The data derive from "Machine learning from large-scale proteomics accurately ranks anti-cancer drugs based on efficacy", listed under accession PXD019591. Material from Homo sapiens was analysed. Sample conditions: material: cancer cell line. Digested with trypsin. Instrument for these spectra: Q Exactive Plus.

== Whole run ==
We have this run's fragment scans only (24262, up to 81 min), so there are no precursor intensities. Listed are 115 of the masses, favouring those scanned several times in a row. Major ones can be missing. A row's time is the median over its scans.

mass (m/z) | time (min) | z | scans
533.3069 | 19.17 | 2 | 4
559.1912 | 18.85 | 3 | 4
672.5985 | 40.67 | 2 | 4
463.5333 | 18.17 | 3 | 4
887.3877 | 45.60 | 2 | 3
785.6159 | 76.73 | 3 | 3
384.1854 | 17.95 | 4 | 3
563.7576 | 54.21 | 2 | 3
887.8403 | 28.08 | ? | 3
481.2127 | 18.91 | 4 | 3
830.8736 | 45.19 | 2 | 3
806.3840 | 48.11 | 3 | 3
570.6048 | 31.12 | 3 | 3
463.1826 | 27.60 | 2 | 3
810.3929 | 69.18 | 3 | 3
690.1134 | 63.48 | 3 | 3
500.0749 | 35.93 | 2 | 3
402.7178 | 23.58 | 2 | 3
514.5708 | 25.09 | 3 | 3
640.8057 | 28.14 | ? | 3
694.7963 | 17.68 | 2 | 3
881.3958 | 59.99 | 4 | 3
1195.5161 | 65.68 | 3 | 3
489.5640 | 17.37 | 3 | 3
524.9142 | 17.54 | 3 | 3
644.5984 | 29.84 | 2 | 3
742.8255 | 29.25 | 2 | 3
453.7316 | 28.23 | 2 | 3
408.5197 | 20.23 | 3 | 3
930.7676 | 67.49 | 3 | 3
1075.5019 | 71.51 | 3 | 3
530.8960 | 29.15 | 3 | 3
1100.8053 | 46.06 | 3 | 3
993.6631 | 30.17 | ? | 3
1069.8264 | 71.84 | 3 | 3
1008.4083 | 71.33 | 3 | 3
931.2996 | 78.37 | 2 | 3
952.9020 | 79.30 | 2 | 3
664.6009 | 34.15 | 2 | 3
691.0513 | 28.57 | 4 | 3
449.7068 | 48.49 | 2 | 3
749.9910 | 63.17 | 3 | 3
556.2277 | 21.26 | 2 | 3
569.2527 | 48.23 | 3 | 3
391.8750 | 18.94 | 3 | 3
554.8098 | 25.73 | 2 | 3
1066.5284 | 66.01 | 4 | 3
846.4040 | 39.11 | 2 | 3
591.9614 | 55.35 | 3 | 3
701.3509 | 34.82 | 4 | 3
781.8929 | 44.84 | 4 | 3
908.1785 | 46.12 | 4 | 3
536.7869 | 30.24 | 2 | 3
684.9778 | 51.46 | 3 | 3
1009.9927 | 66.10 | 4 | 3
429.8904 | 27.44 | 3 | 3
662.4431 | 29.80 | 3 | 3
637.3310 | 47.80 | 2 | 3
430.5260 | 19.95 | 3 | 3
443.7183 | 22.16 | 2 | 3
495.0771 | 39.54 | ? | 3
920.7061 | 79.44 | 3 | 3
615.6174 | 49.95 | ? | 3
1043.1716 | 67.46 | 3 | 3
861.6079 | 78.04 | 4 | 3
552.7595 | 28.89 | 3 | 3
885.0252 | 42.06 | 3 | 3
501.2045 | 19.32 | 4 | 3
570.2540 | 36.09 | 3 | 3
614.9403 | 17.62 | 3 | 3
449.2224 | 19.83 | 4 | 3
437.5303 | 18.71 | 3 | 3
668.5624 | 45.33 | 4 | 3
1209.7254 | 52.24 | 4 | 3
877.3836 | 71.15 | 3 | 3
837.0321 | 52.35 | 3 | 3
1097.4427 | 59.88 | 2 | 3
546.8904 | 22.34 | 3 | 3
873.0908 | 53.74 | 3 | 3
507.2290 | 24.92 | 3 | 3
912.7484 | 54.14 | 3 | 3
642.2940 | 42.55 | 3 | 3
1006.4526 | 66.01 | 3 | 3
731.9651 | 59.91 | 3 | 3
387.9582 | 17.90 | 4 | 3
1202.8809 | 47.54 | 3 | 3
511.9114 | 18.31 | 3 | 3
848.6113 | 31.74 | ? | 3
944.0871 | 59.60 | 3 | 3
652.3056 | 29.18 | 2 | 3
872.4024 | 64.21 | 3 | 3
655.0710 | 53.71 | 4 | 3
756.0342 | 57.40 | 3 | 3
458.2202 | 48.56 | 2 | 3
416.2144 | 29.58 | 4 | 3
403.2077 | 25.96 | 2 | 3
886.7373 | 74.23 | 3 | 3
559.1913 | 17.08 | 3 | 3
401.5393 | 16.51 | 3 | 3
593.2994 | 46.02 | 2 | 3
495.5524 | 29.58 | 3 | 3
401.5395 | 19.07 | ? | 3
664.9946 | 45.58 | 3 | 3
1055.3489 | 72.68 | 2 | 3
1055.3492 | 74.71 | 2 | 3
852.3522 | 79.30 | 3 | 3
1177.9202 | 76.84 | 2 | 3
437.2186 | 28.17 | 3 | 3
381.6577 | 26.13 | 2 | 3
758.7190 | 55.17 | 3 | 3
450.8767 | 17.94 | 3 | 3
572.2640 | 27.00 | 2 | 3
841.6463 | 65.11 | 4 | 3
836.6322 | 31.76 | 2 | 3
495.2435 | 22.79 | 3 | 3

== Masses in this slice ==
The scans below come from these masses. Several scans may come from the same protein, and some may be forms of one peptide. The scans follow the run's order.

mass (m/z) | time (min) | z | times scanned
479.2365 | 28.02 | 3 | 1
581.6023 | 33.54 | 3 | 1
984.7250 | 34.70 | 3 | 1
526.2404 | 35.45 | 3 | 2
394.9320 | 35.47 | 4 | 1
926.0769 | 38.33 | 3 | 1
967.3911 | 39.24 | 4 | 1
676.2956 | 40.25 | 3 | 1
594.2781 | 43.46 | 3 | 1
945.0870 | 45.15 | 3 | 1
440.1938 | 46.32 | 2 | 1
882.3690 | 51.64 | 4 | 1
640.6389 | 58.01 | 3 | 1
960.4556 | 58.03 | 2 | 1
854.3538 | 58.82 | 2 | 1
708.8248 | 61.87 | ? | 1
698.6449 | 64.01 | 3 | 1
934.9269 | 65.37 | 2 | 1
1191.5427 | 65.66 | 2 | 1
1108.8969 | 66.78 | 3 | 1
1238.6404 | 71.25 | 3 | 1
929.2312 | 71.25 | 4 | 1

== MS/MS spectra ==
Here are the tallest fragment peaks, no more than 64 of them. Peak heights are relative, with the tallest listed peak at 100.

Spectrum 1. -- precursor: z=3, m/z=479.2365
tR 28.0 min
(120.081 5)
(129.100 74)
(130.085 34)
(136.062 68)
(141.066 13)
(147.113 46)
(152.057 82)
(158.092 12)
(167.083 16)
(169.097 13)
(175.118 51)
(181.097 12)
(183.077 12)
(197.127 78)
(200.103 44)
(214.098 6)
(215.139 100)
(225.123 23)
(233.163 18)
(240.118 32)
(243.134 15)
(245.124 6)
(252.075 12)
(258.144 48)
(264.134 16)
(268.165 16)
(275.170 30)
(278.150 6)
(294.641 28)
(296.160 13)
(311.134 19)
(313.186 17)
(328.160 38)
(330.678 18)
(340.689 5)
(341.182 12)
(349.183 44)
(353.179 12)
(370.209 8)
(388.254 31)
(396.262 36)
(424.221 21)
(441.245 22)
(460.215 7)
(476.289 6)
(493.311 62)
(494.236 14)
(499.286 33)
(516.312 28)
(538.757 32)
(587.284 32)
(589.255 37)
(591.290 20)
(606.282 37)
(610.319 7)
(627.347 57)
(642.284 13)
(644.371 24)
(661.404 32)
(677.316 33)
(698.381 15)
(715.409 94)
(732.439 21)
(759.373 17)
Candidate: KLAT[Phospho]PPAAQESSR (confidence 99%)
Source protein: Helicase ARIP4 (RAD54L2, Q9Y4B4)
Matched peaks: y1 (175.118); y3 (349.183); y5 (606.282); y6 (677.316); b4 (494.236); b5 (591.290); b7 (759.373); y1-NH3 (158.092); y2-NH3 (245.124); y4-H2O (460.215); y5-NH3 (589.255); y5-H2O²⁺ (294.641); b4-H3PO4 (396.262); b5-H3PO4 (493.311); b7-H3PO4 (661.404); b8-H3PO4 (732.439)

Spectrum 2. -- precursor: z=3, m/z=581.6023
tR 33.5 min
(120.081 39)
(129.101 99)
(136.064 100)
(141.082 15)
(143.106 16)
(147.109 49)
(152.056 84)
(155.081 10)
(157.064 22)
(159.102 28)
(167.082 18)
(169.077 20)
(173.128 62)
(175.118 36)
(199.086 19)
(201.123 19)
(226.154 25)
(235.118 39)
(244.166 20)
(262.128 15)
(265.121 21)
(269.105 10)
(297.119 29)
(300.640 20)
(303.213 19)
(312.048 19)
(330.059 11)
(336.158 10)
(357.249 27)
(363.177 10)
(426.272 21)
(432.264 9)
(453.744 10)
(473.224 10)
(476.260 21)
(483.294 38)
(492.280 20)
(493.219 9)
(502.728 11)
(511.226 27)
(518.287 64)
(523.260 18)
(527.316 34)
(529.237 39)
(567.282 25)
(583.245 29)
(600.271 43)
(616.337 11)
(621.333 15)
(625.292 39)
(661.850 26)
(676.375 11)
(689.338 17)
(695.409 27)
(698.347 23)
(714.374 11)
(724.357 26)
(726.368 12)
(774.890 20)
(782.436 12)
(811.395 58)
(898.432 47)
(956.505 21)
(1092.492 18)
Candidate: QGQSQAASSSSVTS[Phospho]PIK (confidence 95%)
Source protein: Cyclin-T2 (CCNT2, O60583)
Matched peaks: y3 (357.249); y5 (625.292); y6 (724.357); y7 (811.395); y8 (898.432); b5 (529.237); b6 (600.271); y1-H2O (129.101); y4-H3PO4 (426.272); y5-H3PO4 (527.316); b3-NH3 (297.119); b5-H2O (511.226); b6-NH3 (583.245)

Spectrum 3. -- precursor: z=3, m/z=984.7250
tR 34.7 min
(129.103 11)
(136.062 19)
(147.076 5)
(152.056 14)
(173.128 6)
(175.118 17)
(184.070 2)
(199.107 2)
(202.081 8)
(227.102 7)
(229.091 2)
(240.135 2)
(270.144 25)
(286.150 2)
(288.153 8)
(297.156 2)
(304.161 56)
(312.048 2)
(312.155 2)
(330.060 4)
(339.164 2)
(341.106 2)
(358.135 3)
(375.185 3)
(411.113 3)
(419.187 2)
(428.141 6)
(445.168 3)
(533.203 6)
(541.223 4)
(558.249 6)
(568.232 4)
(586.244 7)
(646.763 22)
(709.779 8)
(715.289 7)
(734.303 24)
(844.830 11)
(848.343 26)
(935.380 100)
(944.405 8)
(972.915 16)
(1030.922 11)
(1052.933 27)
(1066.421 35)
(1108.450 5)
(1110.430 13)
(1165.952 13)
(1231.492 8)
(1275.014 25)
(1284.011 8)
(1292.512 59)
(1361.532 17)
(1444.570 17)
Candidate: SSLSNNEC[Carbamidomethyl]GSLDKTS[Phospho]PEMSNSNNDER (confidence 95%)
Source protein: Telomere-associated protein RIF1 (RIF1, Q5UIP0)
Matched peaks: y1 (175.118); y2 (304.161); y3 (419.187); y6 (734.303); y7 (848.343); y8 (935.380); y9 (1066.421); y11 (1292.512); y11²⁺ (646.763); y14²⁺ (844.830); y18²⁺ (1030.922); b3 (288.153); b4 (375.185); y2-H2O (286.150); y12-H3PO4 (1361.532); y23-H3PO4²⁺ (1284.011); b3-H2O (270.144); b6-NH3 (586.244); b7-NH3 (715.289); a2 (147.076); internal-SN-H2O (184.070); internal-PE-CO (199.107); internal-SN (202.081); internal-PE (227.102); internal-NN (229.091); internal-NNE (358.135); internal-SNNE (445.168)

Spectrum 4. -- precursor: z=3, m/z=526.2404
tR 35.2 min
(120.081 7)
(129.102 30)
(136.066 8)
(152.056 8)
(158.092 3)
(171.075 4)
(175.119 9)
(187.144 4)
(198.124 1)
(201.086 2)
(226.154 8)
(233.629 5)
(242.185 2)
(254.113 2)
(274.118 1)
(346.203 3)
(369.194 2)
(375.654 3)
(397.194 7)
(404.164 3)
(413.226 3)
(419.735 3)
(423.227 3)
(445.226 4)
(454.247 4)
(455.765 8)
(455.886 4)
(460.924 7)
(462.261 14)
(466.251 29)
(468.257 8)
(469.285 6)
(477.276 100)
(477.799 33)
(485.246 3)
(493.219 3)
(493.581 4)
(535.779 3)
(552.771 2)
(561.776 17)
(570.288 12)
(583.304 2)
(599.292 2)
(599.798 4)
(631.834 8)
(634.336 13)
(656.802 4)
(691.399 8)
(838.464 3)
Candidate: IKS[Phospho]YS[Phospho]FPKPGHR (confidence 90%); or IKSY[Phospho]S[Phospho]FPKPGHR (confidence 10%)
The doubt is over which residue is modified.
Source protein: Tyrosine-protein kinase SYK (SYK, P43405)
Matched peaks (top candidate): y1 (175.119); y3 (369.194); y4 (466.251); y4²⁺ (233.629); y6 (691.399); y6²⁺ (346.203); y7 (838.464); y7²⁺ (419.735); b2 (242.185); y1-NH3 (158.092); y8-H3PO4²⁺ (454.247); y9-H3PO4²⁺ (535.779); precursor-H3PO4³⁺ (493.581); immonium F (120.081)

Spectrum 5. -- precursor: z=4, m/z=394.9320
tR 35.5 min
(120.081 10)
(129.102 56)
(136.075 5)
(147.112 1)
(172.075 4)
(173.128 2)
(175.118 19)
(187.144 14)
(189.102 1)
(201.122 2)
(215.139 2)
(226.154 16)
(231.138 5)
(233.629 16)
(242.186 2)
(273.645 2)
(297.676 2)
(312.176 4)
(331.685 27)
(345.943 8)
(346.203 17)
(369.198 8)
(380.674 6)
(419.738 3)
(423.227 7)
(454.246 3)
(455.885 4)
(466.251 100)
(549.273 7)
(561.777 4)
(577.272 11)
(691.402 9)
The same neutral mass as scan 4, in a different charge state and at about the same time. The peaks in common include that scan's b2, y1, y3, y4, y4²⁺, y6, y6²⁺ and y7²⁺.
Candidate: IKS[Phospho]YS[Phospho]FPKPGHR (confidence 50%); or IKSY[Phospho]S[Phospho]FPKPGHR (confidence 35%); or IKS[Phospho]Y[Phospho]SFPKPGHR (confidence 10%)
The doubt is over which residue is modified.
Source protein: Tyrosine-protein kinase SYK (SYK, P43405)
Matched peaks (top candidate): y1 (175.118); y2 (312.176); y3 (369.198); y4 (466.251); y4²⁺ (233.629); y5²⁺ (297.676); y6 (691.402); y6²⁺ (346.203); y6³⁺ (231.138); y7²⁺ (419.738); b2 (242.186); y8-H3PO4²⁺ (454.246); internal-PK (226.154); immonium F (120.081); immonium Y (136.075)

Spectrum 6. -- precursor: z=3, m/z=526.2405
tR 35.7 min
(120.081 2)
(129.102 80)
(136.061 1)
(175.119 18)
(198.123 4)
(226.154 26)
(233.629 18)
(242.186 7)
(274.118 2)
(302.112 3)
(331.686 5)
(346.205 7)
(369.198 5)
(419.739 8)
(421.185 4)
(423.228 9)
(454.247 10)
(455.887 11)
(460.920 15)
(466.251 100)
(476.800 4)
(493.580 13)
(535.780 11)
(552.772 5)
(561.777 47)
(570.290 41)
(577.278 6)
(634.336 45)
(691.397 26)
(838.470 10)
The same precursor as scan 4. Shared peaks include scan 4's y1, y3, y4, y4²⁺, y6, y6²⁺, y7 and y7²⁺.
Candidate: IKS[Phospho]YS[Phospho]FPKPGHR (confidence 90%)
Source protein: Tyrosine-protein kinase SYK (SYK, P43405)
Matched peaks: y1 (175.119); y3 (369.198); y4 (466.251); y4²⁺ (233.629); y6 (691.397); y6²⁺ (346.205); y7 (838.470); y7²⁺ (419.739); b2 (242.186); y8-H3PO4²⁺ (454.247); y9-H3PO4²⁺ (535.780); precursor-H3PO4³⁺ (493.580); internal-PK (226.154); immonium F (120.081)

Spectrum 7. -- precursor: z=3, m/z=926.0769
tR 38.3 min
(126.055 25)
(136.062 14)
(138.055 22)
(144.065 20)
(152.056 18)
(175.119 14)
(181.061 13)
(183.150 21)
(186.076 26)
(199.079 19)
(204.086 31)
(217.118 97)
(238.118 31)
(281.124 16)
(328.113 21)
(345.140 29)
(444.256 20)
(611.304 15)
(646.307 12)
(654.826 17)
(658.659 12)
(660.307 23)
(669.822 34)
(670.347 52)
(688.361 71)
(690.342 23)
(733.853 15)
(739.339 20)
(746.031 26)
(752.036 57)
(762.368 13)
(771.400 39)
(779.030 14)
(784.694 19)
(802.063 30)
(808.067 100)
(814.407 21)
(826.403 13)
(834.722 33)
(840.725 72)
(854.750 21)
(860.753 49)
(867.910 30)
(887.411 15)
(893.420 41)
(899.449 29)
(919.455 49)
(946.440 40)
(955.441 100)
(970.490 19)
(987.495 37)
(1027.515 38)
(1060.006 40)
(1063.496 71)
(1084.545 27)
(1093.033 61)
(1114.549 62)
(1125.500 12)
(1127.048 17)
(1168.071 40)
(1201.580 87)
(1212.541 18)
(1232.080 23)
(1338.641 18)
Candidate: SAPAS[Phospho]PNHAGVLSAHSSGAQT[Phospho]PESLSR (confidence 45%); or SAPAS[Phospho]PNHAGVLSAHSSGAQTPES[Phospho]LSR (confidence 15%); or SAPAS[Phospho]PNHAGVLSAHSSGAQTPESLS[Phospho]R (confidence 15%); or S[Phospho]APASPNHAGVLSAHSSGAQT[Phospho]PESLSR (confidence 5%); or something else (confidence 20%)
The doubt is over which residue is modified.
Source protein: Forkhead box protein K2 (FOXK2, Q01167), if the peptide is right
Matched peaks (top candidate): y1 (175.119); y6 (688.361); y10 (1125.500); y11 (1212.541); b15²⁺ (739.339); y4-H2O (444.256); y6-H2O (670.347); y7-H3PO4 (771.400); y8-H3PO4 (899.449); y9-H3PO4 (970.490); y10-H3PO4 (1027.515); y11-H3PO4 (1114.549); y12-H3PO4 (1201.580); y13-H3PO4 (1338.641); y13-H3PO4²⁺ (669.822); y20-H3PO4²⁺ (987.495); y22-H3PO4²⁺ (1093.033); b3-H2O (238.118); b12-H3PO4 (1084.545); b15-H3PO4²⁺ (690.342); b16-H3PO4²⁺ (733.853); precursor-H3PO4³⁺ (893.420)

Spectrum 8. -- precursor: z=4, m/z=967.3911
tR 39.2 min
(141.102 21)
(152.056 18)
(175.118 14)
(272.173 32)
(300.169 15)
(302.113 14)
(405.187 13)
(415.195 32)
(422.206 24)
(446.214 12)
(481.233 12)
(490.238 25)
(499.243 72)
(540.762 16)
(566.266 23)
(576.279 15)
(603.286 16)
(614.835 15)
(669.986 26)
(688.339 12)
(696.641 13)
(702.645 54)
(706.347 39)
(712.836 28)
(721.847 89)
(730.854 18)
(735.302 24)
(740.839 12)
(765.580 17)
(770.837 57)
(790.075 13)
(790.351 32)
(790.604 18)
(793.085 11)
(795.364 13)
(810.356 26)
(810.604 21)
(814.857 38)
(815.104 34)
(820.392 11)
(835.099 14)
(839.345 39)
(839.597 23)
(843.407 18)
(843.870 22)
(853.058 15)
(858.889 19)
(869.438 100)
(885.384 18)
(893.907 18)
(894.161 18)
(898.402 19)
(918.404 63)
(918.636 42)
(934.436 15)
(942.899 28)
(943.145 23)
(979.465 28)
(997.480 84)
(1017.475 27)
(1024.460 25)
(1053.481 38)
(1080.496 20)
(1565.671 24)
Candidate: no confident match

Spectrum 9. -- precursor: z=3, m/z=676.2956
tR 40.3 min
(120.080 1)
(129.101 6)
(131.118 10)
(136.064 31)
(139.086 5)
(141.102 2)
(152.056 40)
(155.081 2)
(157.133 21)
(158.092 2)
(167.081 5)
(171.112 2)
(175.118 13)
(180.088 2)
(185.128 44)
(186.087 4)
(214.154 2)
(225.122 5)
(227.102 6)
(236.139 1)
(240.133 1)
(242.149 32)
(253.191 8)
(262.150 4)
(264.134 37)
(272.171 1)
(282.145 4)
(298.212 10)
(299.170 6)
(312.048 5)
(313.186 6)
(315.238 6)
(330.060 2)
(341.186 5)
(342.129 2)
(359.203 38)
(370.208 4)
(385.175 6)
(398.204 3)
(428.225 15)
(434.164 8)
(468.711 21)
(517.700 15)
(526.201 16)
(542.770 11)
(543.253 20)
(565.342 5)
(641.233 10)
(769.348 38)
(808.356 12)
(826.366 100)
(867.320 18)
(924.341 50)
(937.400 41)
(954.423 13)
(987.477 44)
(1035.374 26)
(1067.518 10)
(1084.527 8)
Candidate: not identified

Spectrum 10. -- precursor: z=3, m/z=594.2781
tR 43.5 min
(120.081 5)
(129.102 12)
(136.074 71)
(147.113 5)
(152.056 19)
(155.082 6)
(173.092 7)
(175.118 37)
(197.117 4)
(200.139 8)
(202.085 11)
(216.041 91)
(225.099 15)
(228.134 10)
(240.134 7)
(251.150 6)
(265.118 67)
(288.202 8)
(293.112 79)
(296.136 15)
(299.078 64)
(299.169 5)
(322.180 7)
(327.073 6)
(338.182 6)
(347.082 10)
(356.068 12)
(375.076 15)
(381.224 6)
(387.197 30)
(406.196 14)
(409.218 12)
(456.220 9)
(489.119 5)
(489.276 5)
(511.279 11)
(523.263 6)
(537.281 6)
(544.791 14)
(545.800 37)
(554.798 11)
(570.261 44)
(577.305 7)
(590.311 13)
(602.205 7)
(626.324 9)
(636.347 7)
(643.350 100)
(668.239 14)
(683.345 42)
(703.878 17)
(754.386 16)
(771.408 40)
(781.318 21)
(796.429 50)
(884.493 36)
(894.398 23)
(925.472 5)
Candidate: Y[Phospho]MNLASHIQPGTVNR (confidence 99%)
Source protein: Transcriptional repressor p66-beta (GATAD2B, Q8WXI9)
Matched peaks: y1 (175.118); y4 (489.276); y6 (643.350); y6²⁺ (322.180); y7 (771.408); y8 (884.493); y9²⁺ (511.279); y10²⁺ (554.798); y11²⁺ (590.311); y13²⁺ (703.878); b2 (375.076); b3 (489.119); b4 (602.205); y6-NH3 (626.324); y7-NH3 (754.386); a1 (216.041); a2 (347.082); internal-PG (155.082); internal-NL-CO (200.139); internal-SH (225.099); internal-NL (228.134); internal-HI (251.150); internal-ASH (296.136); internal-NLA (299.169); internal-SHI (338.182); internal-LASH (409.218); immonium Y (136.074)

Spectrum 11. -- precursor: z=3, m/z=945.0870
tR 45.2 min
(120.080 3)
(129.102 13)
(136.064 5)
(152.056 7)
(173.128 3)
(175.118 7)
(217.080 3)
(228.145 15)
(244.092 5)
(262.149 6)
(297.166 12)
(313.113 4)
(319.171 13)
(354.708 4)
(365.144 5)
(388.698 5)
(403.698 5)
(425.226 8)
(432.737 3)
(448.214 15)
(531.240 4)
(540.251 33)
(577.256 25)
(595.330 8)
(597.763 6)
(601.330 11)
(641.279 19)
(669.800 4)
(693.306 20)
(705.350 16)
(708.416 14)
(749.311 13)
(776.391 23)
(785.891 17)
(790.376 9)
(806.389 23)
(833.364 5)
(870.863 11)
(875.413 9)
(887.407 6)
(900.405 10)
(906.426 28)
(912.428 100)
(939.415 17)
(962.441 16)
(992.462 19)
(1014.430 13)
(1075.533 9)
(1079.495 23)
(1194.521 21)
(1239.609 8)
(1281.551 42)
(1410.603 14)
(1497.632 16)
Candidate: RAS[Phospho]QGLLSSIENSESDSSEAKEEGSR (confidence 99%)
Source protein: Telomere-associated protein RIF1 (RIF1, Q5UIP0)
Matched peaks: y1 (175.118); y2 (262.149); y3 (319.171); y4 (448.214); y5 (577.256); y6 (705.350); y7 (776.391); y7²⁺ (388.698); y9 (992.462); y10 (1079.495); y10²⁺ (540.251); y11 (1194.521); y11²⁺ (597.763); y12 (1281.551); y12²⁺ (641.279); y13 (1410.603); y14 (1497.632); y14²⁺ (749.311); y16²⁺ (870.863); y19²⁺ (1014.430); b2 (228.145); b6 (693.306); b7 (806.389); b7²⁺ (403.698); y10-H2O²⁺ (531.240); b3-H3PO4 (297.166); b4-H3PO4 (425.226); b6-H3PO4 (595.330); b7-H3PO4 (708.416); b7-H3PO4²⁺ (354.708); b8-H2O (875.413); b9-H2O (962.441); b10-H2O (1075.533); precursor-H3PO4³⁺ (912.428); precursor-NH3³⁺ (939.415); internal-SE (217.080); internal-EN (244.092)

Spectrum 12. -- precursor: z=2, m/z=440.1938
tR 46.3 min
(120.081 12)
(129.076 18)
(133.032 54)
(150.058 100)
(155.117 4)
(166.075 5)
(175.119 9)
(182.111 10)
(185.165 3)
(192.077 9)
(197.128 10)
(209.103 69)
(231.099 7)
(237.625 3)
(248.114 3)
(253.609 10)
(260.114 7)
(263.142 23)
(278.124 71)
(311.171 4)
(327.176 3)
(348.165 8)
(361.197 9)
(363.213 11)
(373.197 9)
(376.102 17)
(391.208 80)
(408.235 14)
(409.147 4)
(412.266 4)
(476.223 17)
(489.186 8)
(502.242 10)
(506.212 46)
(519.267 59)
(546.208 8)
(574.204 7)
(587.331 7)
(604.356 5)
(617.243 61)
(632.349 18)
Candidate: AHS[Phospho]IQIM (confidence 99%)
Source protein: Large ribosomal subunit protein eL20 (RPL18A, Q02543)
Matched peaks: y1 (150.058); y2 (263.142); b2 (209.103); b3 (376.102); b4 (489.186); b5 (617.243); b3-H3PO4 (278.124); b5-H3PO4 (519.267); b6-H3PO4 (632.349); internal-S[Phospho]IQ (409.147); internal-HS[Phospho]IQ (546.208)

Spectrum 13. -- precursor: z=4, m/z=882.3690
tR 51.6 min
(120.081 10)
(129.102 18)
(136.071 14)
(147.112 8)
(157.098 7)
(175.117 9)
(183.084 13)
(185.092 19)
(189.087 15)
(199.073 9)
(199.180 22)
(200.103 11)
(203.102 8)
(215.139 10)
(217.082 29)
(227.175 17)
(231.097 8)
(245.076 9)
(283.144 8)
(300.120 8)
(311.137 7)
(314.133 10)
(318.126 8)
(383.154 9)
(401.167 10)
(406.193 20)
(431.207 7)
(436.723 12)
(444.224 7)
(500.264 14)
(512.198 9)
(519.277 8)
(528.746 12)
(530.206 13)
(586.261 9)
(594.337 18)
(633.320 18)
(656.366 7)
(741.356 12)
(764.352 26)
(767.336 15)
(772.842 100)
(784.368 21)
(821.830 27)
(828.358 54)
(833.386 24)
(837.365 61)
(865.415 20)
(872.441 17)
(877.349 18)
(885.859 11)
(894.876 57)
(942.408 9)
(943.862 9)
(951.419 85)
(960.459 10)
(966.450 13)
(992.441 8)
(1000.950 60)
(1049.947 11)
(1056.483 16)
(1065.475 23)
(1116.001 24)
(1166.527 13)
Candidate: LLAQY[Phospho]ADVTDEEDEADEKDDSGATTMNIGSDK (confidence 70%); or LLAQYADVT[Phospho]DEEDEADEKDDSGATTMNIGSDK (confidence 15%); or something else (confidence 15%)
The doubt is over which residue is modified.
Source protein: Coiled-coil domain-containing protein 43 (CCDC43, Q96MW1)
Matched peaks (top candidate): y1 (147.112); y4 (406.193); y5 (519.277); y6 (633.320); y7 (764.352); y8 (865.415); y9 (966.450); y19²⁺ (992.441); y20²⁺ (1049.947); b2 (227.175); y1-H2O (129.102); b7-H2O (837.365); a2 (199.180)

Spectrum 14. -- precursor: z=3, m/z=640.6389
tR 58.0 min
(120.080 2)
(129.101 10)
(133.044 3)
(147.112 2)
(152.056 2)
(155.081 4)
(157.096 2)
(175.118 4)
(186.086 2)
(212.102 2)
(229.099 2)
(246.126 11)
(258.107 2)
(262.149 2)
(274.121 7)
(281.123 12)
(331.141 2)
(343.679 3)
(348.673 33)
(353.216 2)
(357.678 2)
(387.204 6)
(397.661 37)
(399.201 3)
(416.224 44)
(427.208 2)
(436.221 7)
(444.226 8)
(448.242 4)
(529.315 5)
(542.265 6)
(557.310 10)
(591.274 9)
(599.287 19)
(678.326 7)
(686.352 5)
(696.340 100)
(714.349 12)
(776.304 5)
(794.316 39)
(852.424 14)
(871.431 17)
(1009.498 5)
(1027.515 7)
Candidate: C[Carbamidomethyl]LLGIEQGVGVPGGS[Phospho]PGSR (confidence 99%)
Source protein: Protein unc-13 homolog D (UNC13D, Q70J99)
Matched peaks: y1 (175.118); y2 (262.149); y4 (416.224); y8 (794.316); y8²⁺ (397.661); b2 (274.121); b3 (387.204); b4 (444.226); b5 (557.310); b6 (686.352); b8 (871.431); b10 (1027.515); y4-NH3 (399.201); y6-H3PO4 (542.265); y7-H3PO4 (599.287); y8-H3PO4 (696.340); y8-H2O (776.304); y8-H3PO4²⁺ (348.673); y10-H3PO4 (852.424); a1 (133.044); a2 (246.126); a5 (529.315); internal-GV-CO (129.101); internal-PG (155.081); internal-GV (157.096); internal-QG (186.086); internal-PGG (212.102); internal-EQ (258.107); internal-VGVP (353.216)

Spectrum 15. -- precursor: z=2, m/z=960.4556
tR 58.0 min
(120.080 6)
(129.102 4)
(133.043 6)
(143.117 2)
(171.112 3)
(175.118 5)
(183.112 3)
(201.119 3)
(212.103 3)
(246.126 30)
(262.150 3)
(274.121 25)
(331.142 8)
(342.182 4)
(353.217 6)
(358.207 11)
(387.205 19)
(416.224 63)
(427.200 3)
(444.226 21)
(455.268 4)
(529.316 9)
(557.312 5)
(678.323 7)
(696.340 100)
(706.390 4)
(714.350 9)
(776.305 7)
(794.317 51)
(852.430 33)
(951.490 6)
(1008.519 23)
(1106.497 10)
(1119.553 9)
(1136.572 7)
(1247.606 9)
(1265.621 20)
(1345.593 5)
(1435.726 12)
The same neutral mass as scan 14, at another charge and at about the same time. The peaks in common include that scan's b2, b3, b4, b5, y1, y2, y4 and y8.
Candidate: C[Carbamidomethyl]LLGIEQGVGVPGGS[Phospho]PGSR (confidence 99%)
Source protein: Protein unc-13 homolog D (UNC13D, Q70J99)
Matched peaks: y1 (175.118); y2 (262.150); y4 (416.224); y8 (794.317); y12 (1106.497); b2 (274.121); b3 (387.205); b4 (444.226); b5 (557.312); y8-H3PO4 (696.340); y8-H2O (776.305); y10-H3PO4 (852.430); y11-H3PO4 (951.490); y12-H3PO4 (1008.519); y13-H3PO4 (1136.572); y14-H3PO4 (1265.621); y14-H2O (1345.593); y16-H3PO4 (1435.726); a1 (133.043); a2 (246.126); a5 (529.316); internal-LG-CO (143.117); internal-LG (171.112); internal-PGG (212.103); internal-VGVP (353.217)

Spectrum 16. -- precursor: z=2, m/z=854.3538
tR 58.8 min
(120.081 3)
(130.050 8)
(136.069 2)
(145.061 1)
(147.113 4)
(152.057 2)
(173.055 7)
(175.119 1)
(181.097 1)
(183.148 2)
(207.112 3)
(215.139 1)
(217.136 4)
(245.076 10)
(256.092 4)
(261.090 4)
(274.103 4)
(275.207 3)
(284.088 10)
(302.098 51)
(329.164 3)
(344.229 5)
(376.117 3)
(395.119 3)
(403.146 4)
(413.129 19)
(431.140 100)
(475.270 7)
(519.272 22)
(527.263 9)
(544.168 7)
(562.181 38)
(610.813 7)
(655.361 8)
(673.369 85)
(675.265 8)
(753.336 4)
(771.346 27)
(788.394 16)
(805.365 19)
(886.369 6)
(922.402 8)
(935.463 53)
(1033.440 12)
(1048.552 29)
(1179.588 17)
Candidate: [Acetyl]-SGDEMIFDPTMS[Phospho]KK (confidence 98%)
Source protein: Eukaryotic translation initiation factor 2 subunit 2 (EIF2S2, P20042)
Matched peaks: y1 (147.113); y2 (275.207); y6 (771.346); y7 (886.369); y8 (1033.440); b1 (130.050); b3 (302.098); b4 (431.140); b5 (562.181); b6 (675.265); y3-H3PO4 (344.229); y4-H3PO4 (475.270); y6-H3PO4 (673.369); y6-H2O (753.336); y7-H3PO4 (788.394); y8-H3PO4 (935.463); y9-H3PO4 (1048.552); y10-H3PO4 (1179.588); b3-H2O (284.088); b4-H2O (413.129); b5-H2O (544.168); a3 (274.103); a4 (403.146); precursor-H3PO4²⁺ (805.365); internal-GD-CO (145.061); internal-GD (173.055); internal-DE (245.076); internal-EM (261.090); internal-DEM (376.117); immonium F (120.081)

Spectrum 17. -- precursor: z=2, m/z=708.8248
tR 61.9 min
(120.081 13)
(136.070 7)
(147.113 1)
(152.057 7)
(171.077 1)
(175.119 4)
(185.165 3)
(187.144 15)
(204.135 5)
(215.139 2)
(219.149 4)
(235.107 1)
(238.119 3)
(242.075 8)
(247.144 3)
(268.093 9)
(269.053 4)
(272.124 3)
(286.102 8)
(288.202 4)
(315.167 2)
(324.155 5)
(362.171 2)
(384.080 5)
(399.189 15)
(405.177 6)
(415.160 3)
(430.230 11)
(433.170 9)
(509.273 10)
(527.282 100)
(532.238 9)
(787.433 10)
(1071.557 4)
Candidate: S[Phospho]TDFVFIPPEGK (confidence 55%); or ST[Phospho]DFVFIPPEGK (confidence 45%)
The doubt is over which residue is modified.
Source protein: Telomere-associated protein RIF1 (RIF1, Q5UIP0)
Matched peaks (top candidate): y1 (147.113); y2 (204.135); y4 (430.230); y5 (527.282); y7 (787.433); b2 (269.053); b3 (384.080); y3-H2O (315.167); y5-H2O (509.273); b2-H3PO4 (171.077); b3-H3PO4 (286.102); b4-H3PO4 (433.170); b5-H3PO4 (532.238); internal-FV-CO (219.149); internal-FV (247.144); internal-PPE (324.155); internal-DFV (362.171); immonium F (120.081)

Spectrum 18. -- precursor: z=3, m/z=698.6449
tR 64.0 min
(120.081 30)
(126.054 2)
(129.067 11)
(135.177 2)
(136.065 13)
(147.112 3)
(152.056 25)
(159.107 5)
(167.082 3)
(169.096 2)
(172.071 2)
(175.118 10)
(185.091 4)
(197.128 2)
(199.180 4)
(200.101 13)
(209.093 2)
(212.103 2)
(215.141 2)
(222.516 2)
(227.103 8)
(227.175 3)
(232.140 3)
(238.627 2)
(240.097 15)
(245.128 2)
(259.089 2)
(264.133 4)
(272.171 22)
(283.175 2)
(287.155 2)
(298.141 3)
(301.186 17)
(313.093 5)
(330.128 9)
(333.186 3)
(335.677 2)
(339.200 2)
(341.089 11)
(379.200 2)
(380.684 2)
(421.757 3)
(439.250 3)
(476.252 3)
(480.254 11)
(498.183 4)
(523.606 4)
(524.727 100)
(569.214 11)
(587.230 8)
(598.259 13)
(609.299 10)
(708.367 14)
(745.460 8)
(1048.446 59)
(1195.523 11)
Candidate: EQEEAIAQFPY[Phospho]VEFTGR (confidence 99%)
Source protein: Transmembrane protein 106C (TMEM106C, Q9BVX2)
Matched peaks: y1 (175.118); y2 (232.140); y3 (333.186); y4 (480.254); y5 (609.299); y6 (708.367); y8 (1048.446); y8²⁺ (524.727); y9 (1195.523); y9²⁺ (598.259); b5 (587.230); b2-H2O (240.097); b4-H2O (498.183); b5-H2O (569.214); internal-AQ (200.101); internal-FP (245.128); internal-EE (259.089); internal-PY[Phospho]-CO (313.093); internal-EEA (330.128); internal-PY[Phospho] (341.089); immonium F (120.081)

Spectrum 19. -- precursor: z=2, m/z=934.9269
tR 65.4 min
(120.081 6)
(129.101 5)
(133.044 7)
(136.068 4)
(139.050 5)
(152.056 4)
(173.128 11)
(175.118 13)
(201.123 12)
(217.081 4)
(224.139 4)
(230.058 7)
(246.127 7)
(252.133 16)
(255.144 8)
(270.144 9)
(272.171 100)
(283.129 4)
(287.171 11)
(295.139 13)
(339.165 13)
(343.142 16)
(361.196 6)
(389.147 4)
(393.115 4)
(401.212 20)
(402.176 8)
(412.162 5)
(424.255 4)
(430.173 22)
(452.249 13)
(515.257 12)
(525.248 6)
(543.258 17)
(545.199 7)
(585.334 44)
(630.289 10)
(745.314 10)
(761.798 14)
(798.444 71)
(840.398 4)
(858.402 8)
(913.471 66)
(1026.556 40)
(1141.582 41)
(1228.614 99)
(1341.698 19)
Candidate: SLS[Phospho]C[Carbamidomethyl]LSDLDGGVALEPR (confidence 90%); or S[Phospho]LSC[Carbamidomethyl]LSDLDGGVALEPR (confidence 10%)
The doubt is over which residue is modified.
Source protein: Protein phosphatase 1 regulatory subunit 3D (PPP1R3D, O95685)
Matched peaks (top candidate): y1 (175.118); y2 (272.171); y3 (401.212); y5 (585.334); y8 (798.444); y9 (913.471); y10 (1026.556); y11 (1141.582); y12 (1228.614); y13 (1341.698); b2 (201.123); y2-NH3 (255.144); b3-H3PO4 (270.144); b4-H3PO4 (430.173); b5-H3PO4 (543.258); b6-H3PO4 (630.289); b7-H3PO4 (745.314); b8-H3PO4 (858.402); a2 (173.128); immonium C(cam) (133.044)

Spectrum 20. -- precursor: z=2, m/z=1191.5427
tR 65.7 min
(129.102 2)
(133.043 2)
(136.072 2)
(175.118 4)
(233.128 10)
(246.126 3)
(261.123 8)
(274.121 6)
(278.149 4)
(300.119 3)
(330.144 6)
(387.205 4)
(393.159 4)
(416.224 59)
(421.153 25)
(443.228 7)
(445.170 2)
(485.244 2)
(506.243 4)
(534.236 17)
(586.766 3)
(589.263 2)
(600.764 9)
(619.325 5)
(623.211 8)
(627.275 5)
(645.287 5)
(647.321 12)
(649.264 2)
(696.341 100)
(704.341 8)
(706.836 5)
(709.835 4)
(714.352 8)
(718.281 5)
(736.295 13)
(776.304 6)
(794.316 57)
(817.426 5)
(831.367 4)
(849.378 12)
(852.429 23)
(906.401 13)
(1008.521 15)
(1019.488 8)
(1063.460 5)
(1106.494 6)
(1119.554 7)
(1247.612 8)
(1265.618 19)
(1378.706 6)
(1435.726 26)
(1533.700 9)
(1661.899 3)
Against scan 15, this peptide measures about 462.17 Da heavier. Shared peaks include scan 15's y1, y4, y8 and y12. Moved by the same mass: scan 15's b2 to 736.295 (b6 here), b3 to 849.378 (b7 here), b4 to 906.401 (b8 here), b5 to 1019.488 (b9 here).
Candidate: SDPYC[Carbamidomethyl]LLGIEQGVGVPGGS[Phospho]PGSR (confidence 99%)
Source protein: Protein unc-13 homolog D (UNC13D, Q70J99)
Matched peaks: y1 (175.118); y4 (416.224); y8 (794.316); y12 (1106.494); y16 (1533.700); b3 (300.119); b5 (623.211); b6 (736.295); b7 (849.378); b8 (906.401); b9 (1019.488); y5-H3PO4 (485.244); y8-H3PO4 (696.341); y8-H2O (776.304); y10-H3PO4 (852.429); y12-H3PO4 (1008.521); y14-H3PO4 (1265.618); y15-H3PO4 (1378.706); y16-H3PO4 (1435.726); y18-H3PO4 (1661.899); b4-H2O (445.170); b6-H2O (718.281); b7-H2O (831.367); internal-PY-CO (233.128); internal-C[Carbamidomethyl]L-CO (246.126); internal-PY (261.123); internal-C[Carbamidomethyl]L (274.121); internal-C[Carbamidomethyl]LL (387.205); internal-PYC[Carbamidomethyl] (421.153); internal-PYC[Carbamidomethyl]L (534.236); internal-PYC[Carbamidomethyl]LL (647.321); internal-PYC[Carbamidomethyl]LLG (704.341); immonium C(cam) (133.043)

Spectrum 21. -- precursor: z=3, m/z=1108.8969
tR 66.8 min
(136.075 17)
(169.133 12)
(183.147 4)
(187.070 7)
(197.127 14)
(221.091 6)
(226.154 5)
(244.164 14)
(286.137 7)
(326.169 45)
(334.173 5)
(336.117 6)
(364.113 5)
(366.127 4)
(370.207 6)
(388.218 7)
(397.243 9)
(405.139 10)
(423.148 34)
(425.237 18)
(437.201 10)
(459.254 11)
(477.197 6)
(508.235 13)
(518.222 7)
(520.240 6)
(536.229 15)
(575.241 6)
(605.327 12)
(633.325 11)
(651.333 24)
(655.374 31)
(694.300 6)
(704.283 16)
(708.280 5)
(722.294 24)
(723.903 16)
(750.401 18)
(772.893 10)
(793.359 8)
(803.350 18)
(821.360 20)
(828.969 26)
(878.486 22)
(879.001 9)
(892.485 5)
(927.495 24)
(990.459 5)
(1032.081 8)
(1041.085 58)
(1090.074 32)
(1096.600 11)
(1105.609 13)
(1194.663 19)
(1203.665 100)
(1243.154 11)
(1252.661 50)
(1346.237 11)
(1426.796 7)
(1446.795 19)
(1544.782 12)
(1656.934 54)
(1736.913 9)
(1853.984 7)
Candidate: SDYGIGEVPVEPLDVPLPSTIRPAS[Phospho]PVAGSPK (confidence 90%)
Source protein: Bifunctional coenzyme A synthase (COASY, Q13057)
Matched peaks: y2 (244.164); y4 (388.218); y5 (459.254); y7 (655.374); y10 (990.459); y15 (1544.782); y15²⁺ (772.893); y18 (1853.984); y18²⁺ (927.495); y21²⁺ (1090.074); y24²⁺ (1252.661); b3 (366.127); b4 (423.148); b5 (536.229); b7 (722.294); b8 (821.360); y2-H2O (226.154); y4-H2O (370.207); y10-H3PO4 (892.485); y15-H3PO4 (1446.795); y15-H3PO4²⁺ (723.903); y17-H3PO4 (1656.934); y17-H2O (1736.913); y17-H3PO4²⁺ (828.969); y21-H3PO4²⁺ (1041.085); y22-H3PO4²⁺ (1105.609); y24-H3PO4²⁺ (1203.665); y27-H3PO4²⁺ (1346.237); b4-H2O (405.139); b5-H2O (518.222); b6-H2O (575.241); b7-H2O (704.283); b8-H2O (803.350); b24-H2O²⁺ (1243.154); a5 (508.235); a7 (694.300); internal-VP-CO (169.133); internal-GE (187.070); internal-VP (197.127); internal-YG (221.091); internal-GEV (286.137); internal-EVP (326.169); internal-YGI (334.173); internal-DYG (336.117); internal-EVPV (425.237); internal-PVEPLD (651.333); immonium Y (136.075)

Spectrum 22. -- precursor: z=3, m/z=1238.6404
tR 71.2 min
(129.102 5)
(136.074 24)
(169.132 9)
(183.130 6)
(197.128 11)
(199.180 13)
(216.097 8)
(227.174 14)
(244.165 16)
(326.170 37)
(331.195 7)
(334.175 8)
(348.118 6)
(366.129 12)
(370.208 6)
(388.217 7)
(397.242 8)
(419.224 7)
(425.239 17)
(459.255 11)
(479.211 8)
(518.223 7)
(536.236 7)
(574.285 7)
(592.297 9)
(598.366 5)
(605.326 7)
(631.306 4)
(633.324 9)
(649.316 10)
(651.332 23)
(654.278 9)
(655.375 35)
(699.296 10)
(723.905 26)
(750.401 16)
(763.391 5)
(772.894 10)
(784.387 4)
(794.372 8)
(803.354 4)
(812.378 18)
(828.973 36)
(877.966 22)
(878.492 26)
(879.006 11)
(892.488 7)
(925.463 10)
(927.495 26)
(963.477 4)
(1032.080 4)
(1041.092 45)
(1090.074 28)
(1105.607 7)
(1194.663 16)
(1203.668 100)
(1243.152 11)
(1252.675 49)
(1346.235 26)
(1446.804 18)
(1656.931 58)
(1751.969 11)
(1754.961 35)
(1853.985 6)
Relative to scan 21, this peptide measures about 389.23 Da heavier. The peaks in common include scan 21's y2, y4, y5, y7, y15²⁺, y18, y18²⁺ and y21²⁺. Moved by the same mass: scan 21's b4 to 812.378 (b7 here), b5 to 925.463 (b8 here).
Candidate: LLYSDYGIGEVPVEPLDVPLPSTIRPAS[Phospho]PVAGSPK (confidence 85%); or something else (confidence 15%)
Source protein: Bifunctional coenzyme A synthase (COASY, Q13057)
Matched peaks: y2 (244.165); y3 (331.195); y4 (388.217); y5 (459.255); y7 (655.375); y15²⁺ (772.894); y17²⁺ (877.966); y18 (1853.985); y18²⁺ (927.495); y21²⁺ (1090.074); b2 (227.174); b5 (592.297); b7 (812.378); b8 (925.463); y1-H2O (129.102); y4-H2O (370.208); y10-H3PO4 (892.488); y15-H3PO4 (1446.804); y15-H3PO4²⁺ (723.905); y17-H3PO4 (1656.931); y17-H3PO4²⁺ (828.973); y21-H3PO4²⁺ (1041.092); y22-H3PO4²⁺ (1105.607); y24-H3PO4²⁺ (1203.668); y27-H3PO4²⁺ (1346.235); b5-H2O (574.285); b7-H2O (794.372); a2 (199.180); a7 (784.387); internal-VP-CO (169.132); internal-VP (197.128); internal-AGS (216.097); internal-EVP (326.170); internal-YGI (334.175); internal-YSD-H2O (348.118); internal-YSD (366.129); internal-EVPV (425.239); internal-LYSD (479.211); internal-PVEPLD (651.332); immonium Y (136.074)

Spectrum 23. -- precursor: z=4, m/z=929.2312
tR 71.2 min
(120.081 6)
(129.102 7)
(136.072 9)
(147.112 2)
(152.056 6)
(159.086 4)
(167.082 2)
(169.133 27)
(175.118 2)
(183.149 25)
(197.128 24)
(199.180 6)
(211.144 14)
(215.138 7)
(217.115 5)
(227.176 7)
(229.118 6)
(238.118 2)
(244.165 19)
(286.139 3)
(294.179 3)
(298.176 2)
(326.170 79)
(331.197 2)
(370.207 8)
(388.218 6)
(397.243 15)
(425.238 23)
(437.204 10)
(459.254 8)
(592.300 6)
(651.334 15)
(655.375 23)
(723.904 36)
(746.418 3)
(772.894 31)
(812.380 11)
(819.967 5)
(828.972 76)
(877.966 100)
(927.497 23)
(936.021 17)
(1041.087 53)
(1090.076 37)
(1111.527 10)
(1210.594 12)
The same neutral mass as scan 22, in a different charge state and at about the same time. The peaks in common include scan 22's y3, y4, y5, y7, y15²⁺, y17²⁺, y18²⁺ and y21²⁺.
Candidate: LLYSDYGIGEVPVEPLDVPLPSTIRPAS[Phospho]PVAGSPK (confidence 75%); or LLYSDYGIGEVPVEPLDVPLPS[Phospho]TIRPASPVAGSPK (confidence 10%); or something else (confidence 15%)
The doubt is over which residue is modified.
Source protein: Bifunctional coenzyme A synthase (COASY, Q13057)
Matched peaks (top candidate): y1 (147.112); y2 (244.165); y3 (331.197); y4 (388.218); y5 (459.254); y7 (655.375); y15²⁺ (772.894); y17²⁺ (877.966); y18²⁺ (927.497); y21²⁺ (1090.076); b2 (227.176); b5 (592.300); b7 (812.380); b10 (1111.527); b11 (1210.594); y1-H2O (129.102); y4-H2O (370.207); y15-H3PO4²⁺ (723.904); y17-H3PO4²⁺ (828.972); y19-H3PO4²⁺ (936.021); y21-H3PO4²⁺ (1041.087); a2 (199.180); internal-VP-CO (169.133); internal-PL-CO (183.149); internal-VP (197.128); internal-PL (211.144); internal-TI (215.138); internal-EV (229.118); internal-GEV (286.139); internal-LPS (298.176); internal-EVP (326.170); internal-EVPV (425.238); internal-PVEPLD (651.334)

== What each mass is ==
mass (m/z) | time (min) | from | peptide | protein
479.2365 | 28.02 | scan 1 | KLAT[Phospho]PPAAQESSR | RAD54L2
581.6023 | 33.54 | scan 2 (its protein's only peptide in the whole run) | QGQSQAASSSSVTS[Phospho]PIK | CCNT2 (rests on one peptide)
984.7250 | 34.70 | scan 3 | SSLSNNEC[Carbamidomethyl]GSLDKTS[Phospho]PEMSNSNNDER | RIF1
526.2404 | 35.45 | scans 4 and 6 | IKS[Phospho]YS[Phospho]FPKPGHR | SYK
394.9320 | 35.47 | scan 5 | IKS[Phospho]YS[Phospho]FPKPGHR (site uncertain) | SYK
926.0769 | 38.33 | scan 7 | SAPAS[Phospho]PNHAGVLSAHSSGAQT[Phospho]PESLSR (only a guess) | FOXK2, if the peptide is right
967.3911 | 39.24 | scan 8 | unknown | -
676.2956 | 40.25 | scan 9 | unknown | -
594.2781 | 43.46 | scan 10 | Y[Phospho]MNLASHIQPGTVNR | GATAD2B
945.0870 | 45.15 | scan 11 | RAS[Phospho]QGLLSSIENSESDSSEAKEEGSR | RIF1
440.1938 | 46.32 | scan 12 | AHS[Phospho]IQIM | RPL18A
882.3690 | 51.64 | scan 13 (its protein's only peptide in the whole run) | LLAQY[Phospho]ADVTDEEDEADEKDDSGATTMNIGSDK (site uncertain) | CCDC43 (rests on one peptide)
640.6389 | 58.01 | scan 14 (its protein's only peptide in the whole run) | C[Carbamidomethyl]LLGIEQGVGVPGGS[Phospho]PGSR | UNC13D (rests on one peptide)
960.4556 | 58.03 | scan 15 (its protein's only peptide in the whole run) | C[Carbamidomethyl]LLGIEQGVGVPGGS[Phospho]PGSR | UNC13D (rests on one peptide)
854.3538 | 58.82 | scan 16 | [Acetyl]-SGDEMIFDPTMS[Phospho]KK | EIF2S2
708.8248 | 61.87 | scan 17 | S[Phospho]TDFVFIPPEGK (site uncertain) | RIF1
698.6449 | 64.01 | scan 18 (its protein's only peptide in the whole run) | EQEEAIAQFPY[Phospho]VEFTGR | TMEM106C (rests on one peptide)
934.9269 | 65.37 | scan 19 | SLS[Phospho]C[Carbamidomethyl]LSDLDGGVALEPR (site uncertain) | PPP1R3D
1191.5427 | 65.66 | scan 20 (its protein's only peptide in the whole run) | SDPYC[Carbamidomethyl]LLGIEQGVGVPGGS[Phospho]PGSR | UNC13D (rests on one peptide)
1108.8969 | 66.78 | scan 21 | SDYGIGEVPVEPLDVPLPSTIRPAS[Phospho]PVAGSPK | COASY
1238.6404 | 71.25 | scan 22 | LLYSDYGIGEVPVEPLDVPLPSTIRPAS[Phospho]PVAGSPK | COASY
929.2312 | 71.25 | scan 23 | LLYSDYGIGEVPVEPLDVPLPSTIRPAS[Phospho]PVAGSPK (site uncertain) | COASY

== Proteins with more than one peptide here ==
- Scans 3, 11 and 17: 3 peptides of Telomere-associated protein RIF1 (RIF1, Q5UIP0). These scans cover residues 1046-1057, 1148-1173 and 1540-1565 of its 2472 residues.
- Scans 14, 15 and 20: 2 peptides of Protein unc-13 homolog D (UNC13D, Q70J99). These scans cover residues 132-154 of its 1090 residues.
- Scans 21, 22 and 23: 2 peptides of Bifunctional coenzyme A synthase (COASY, Q13057). These scans cover residues 151-185 of its 564 residues.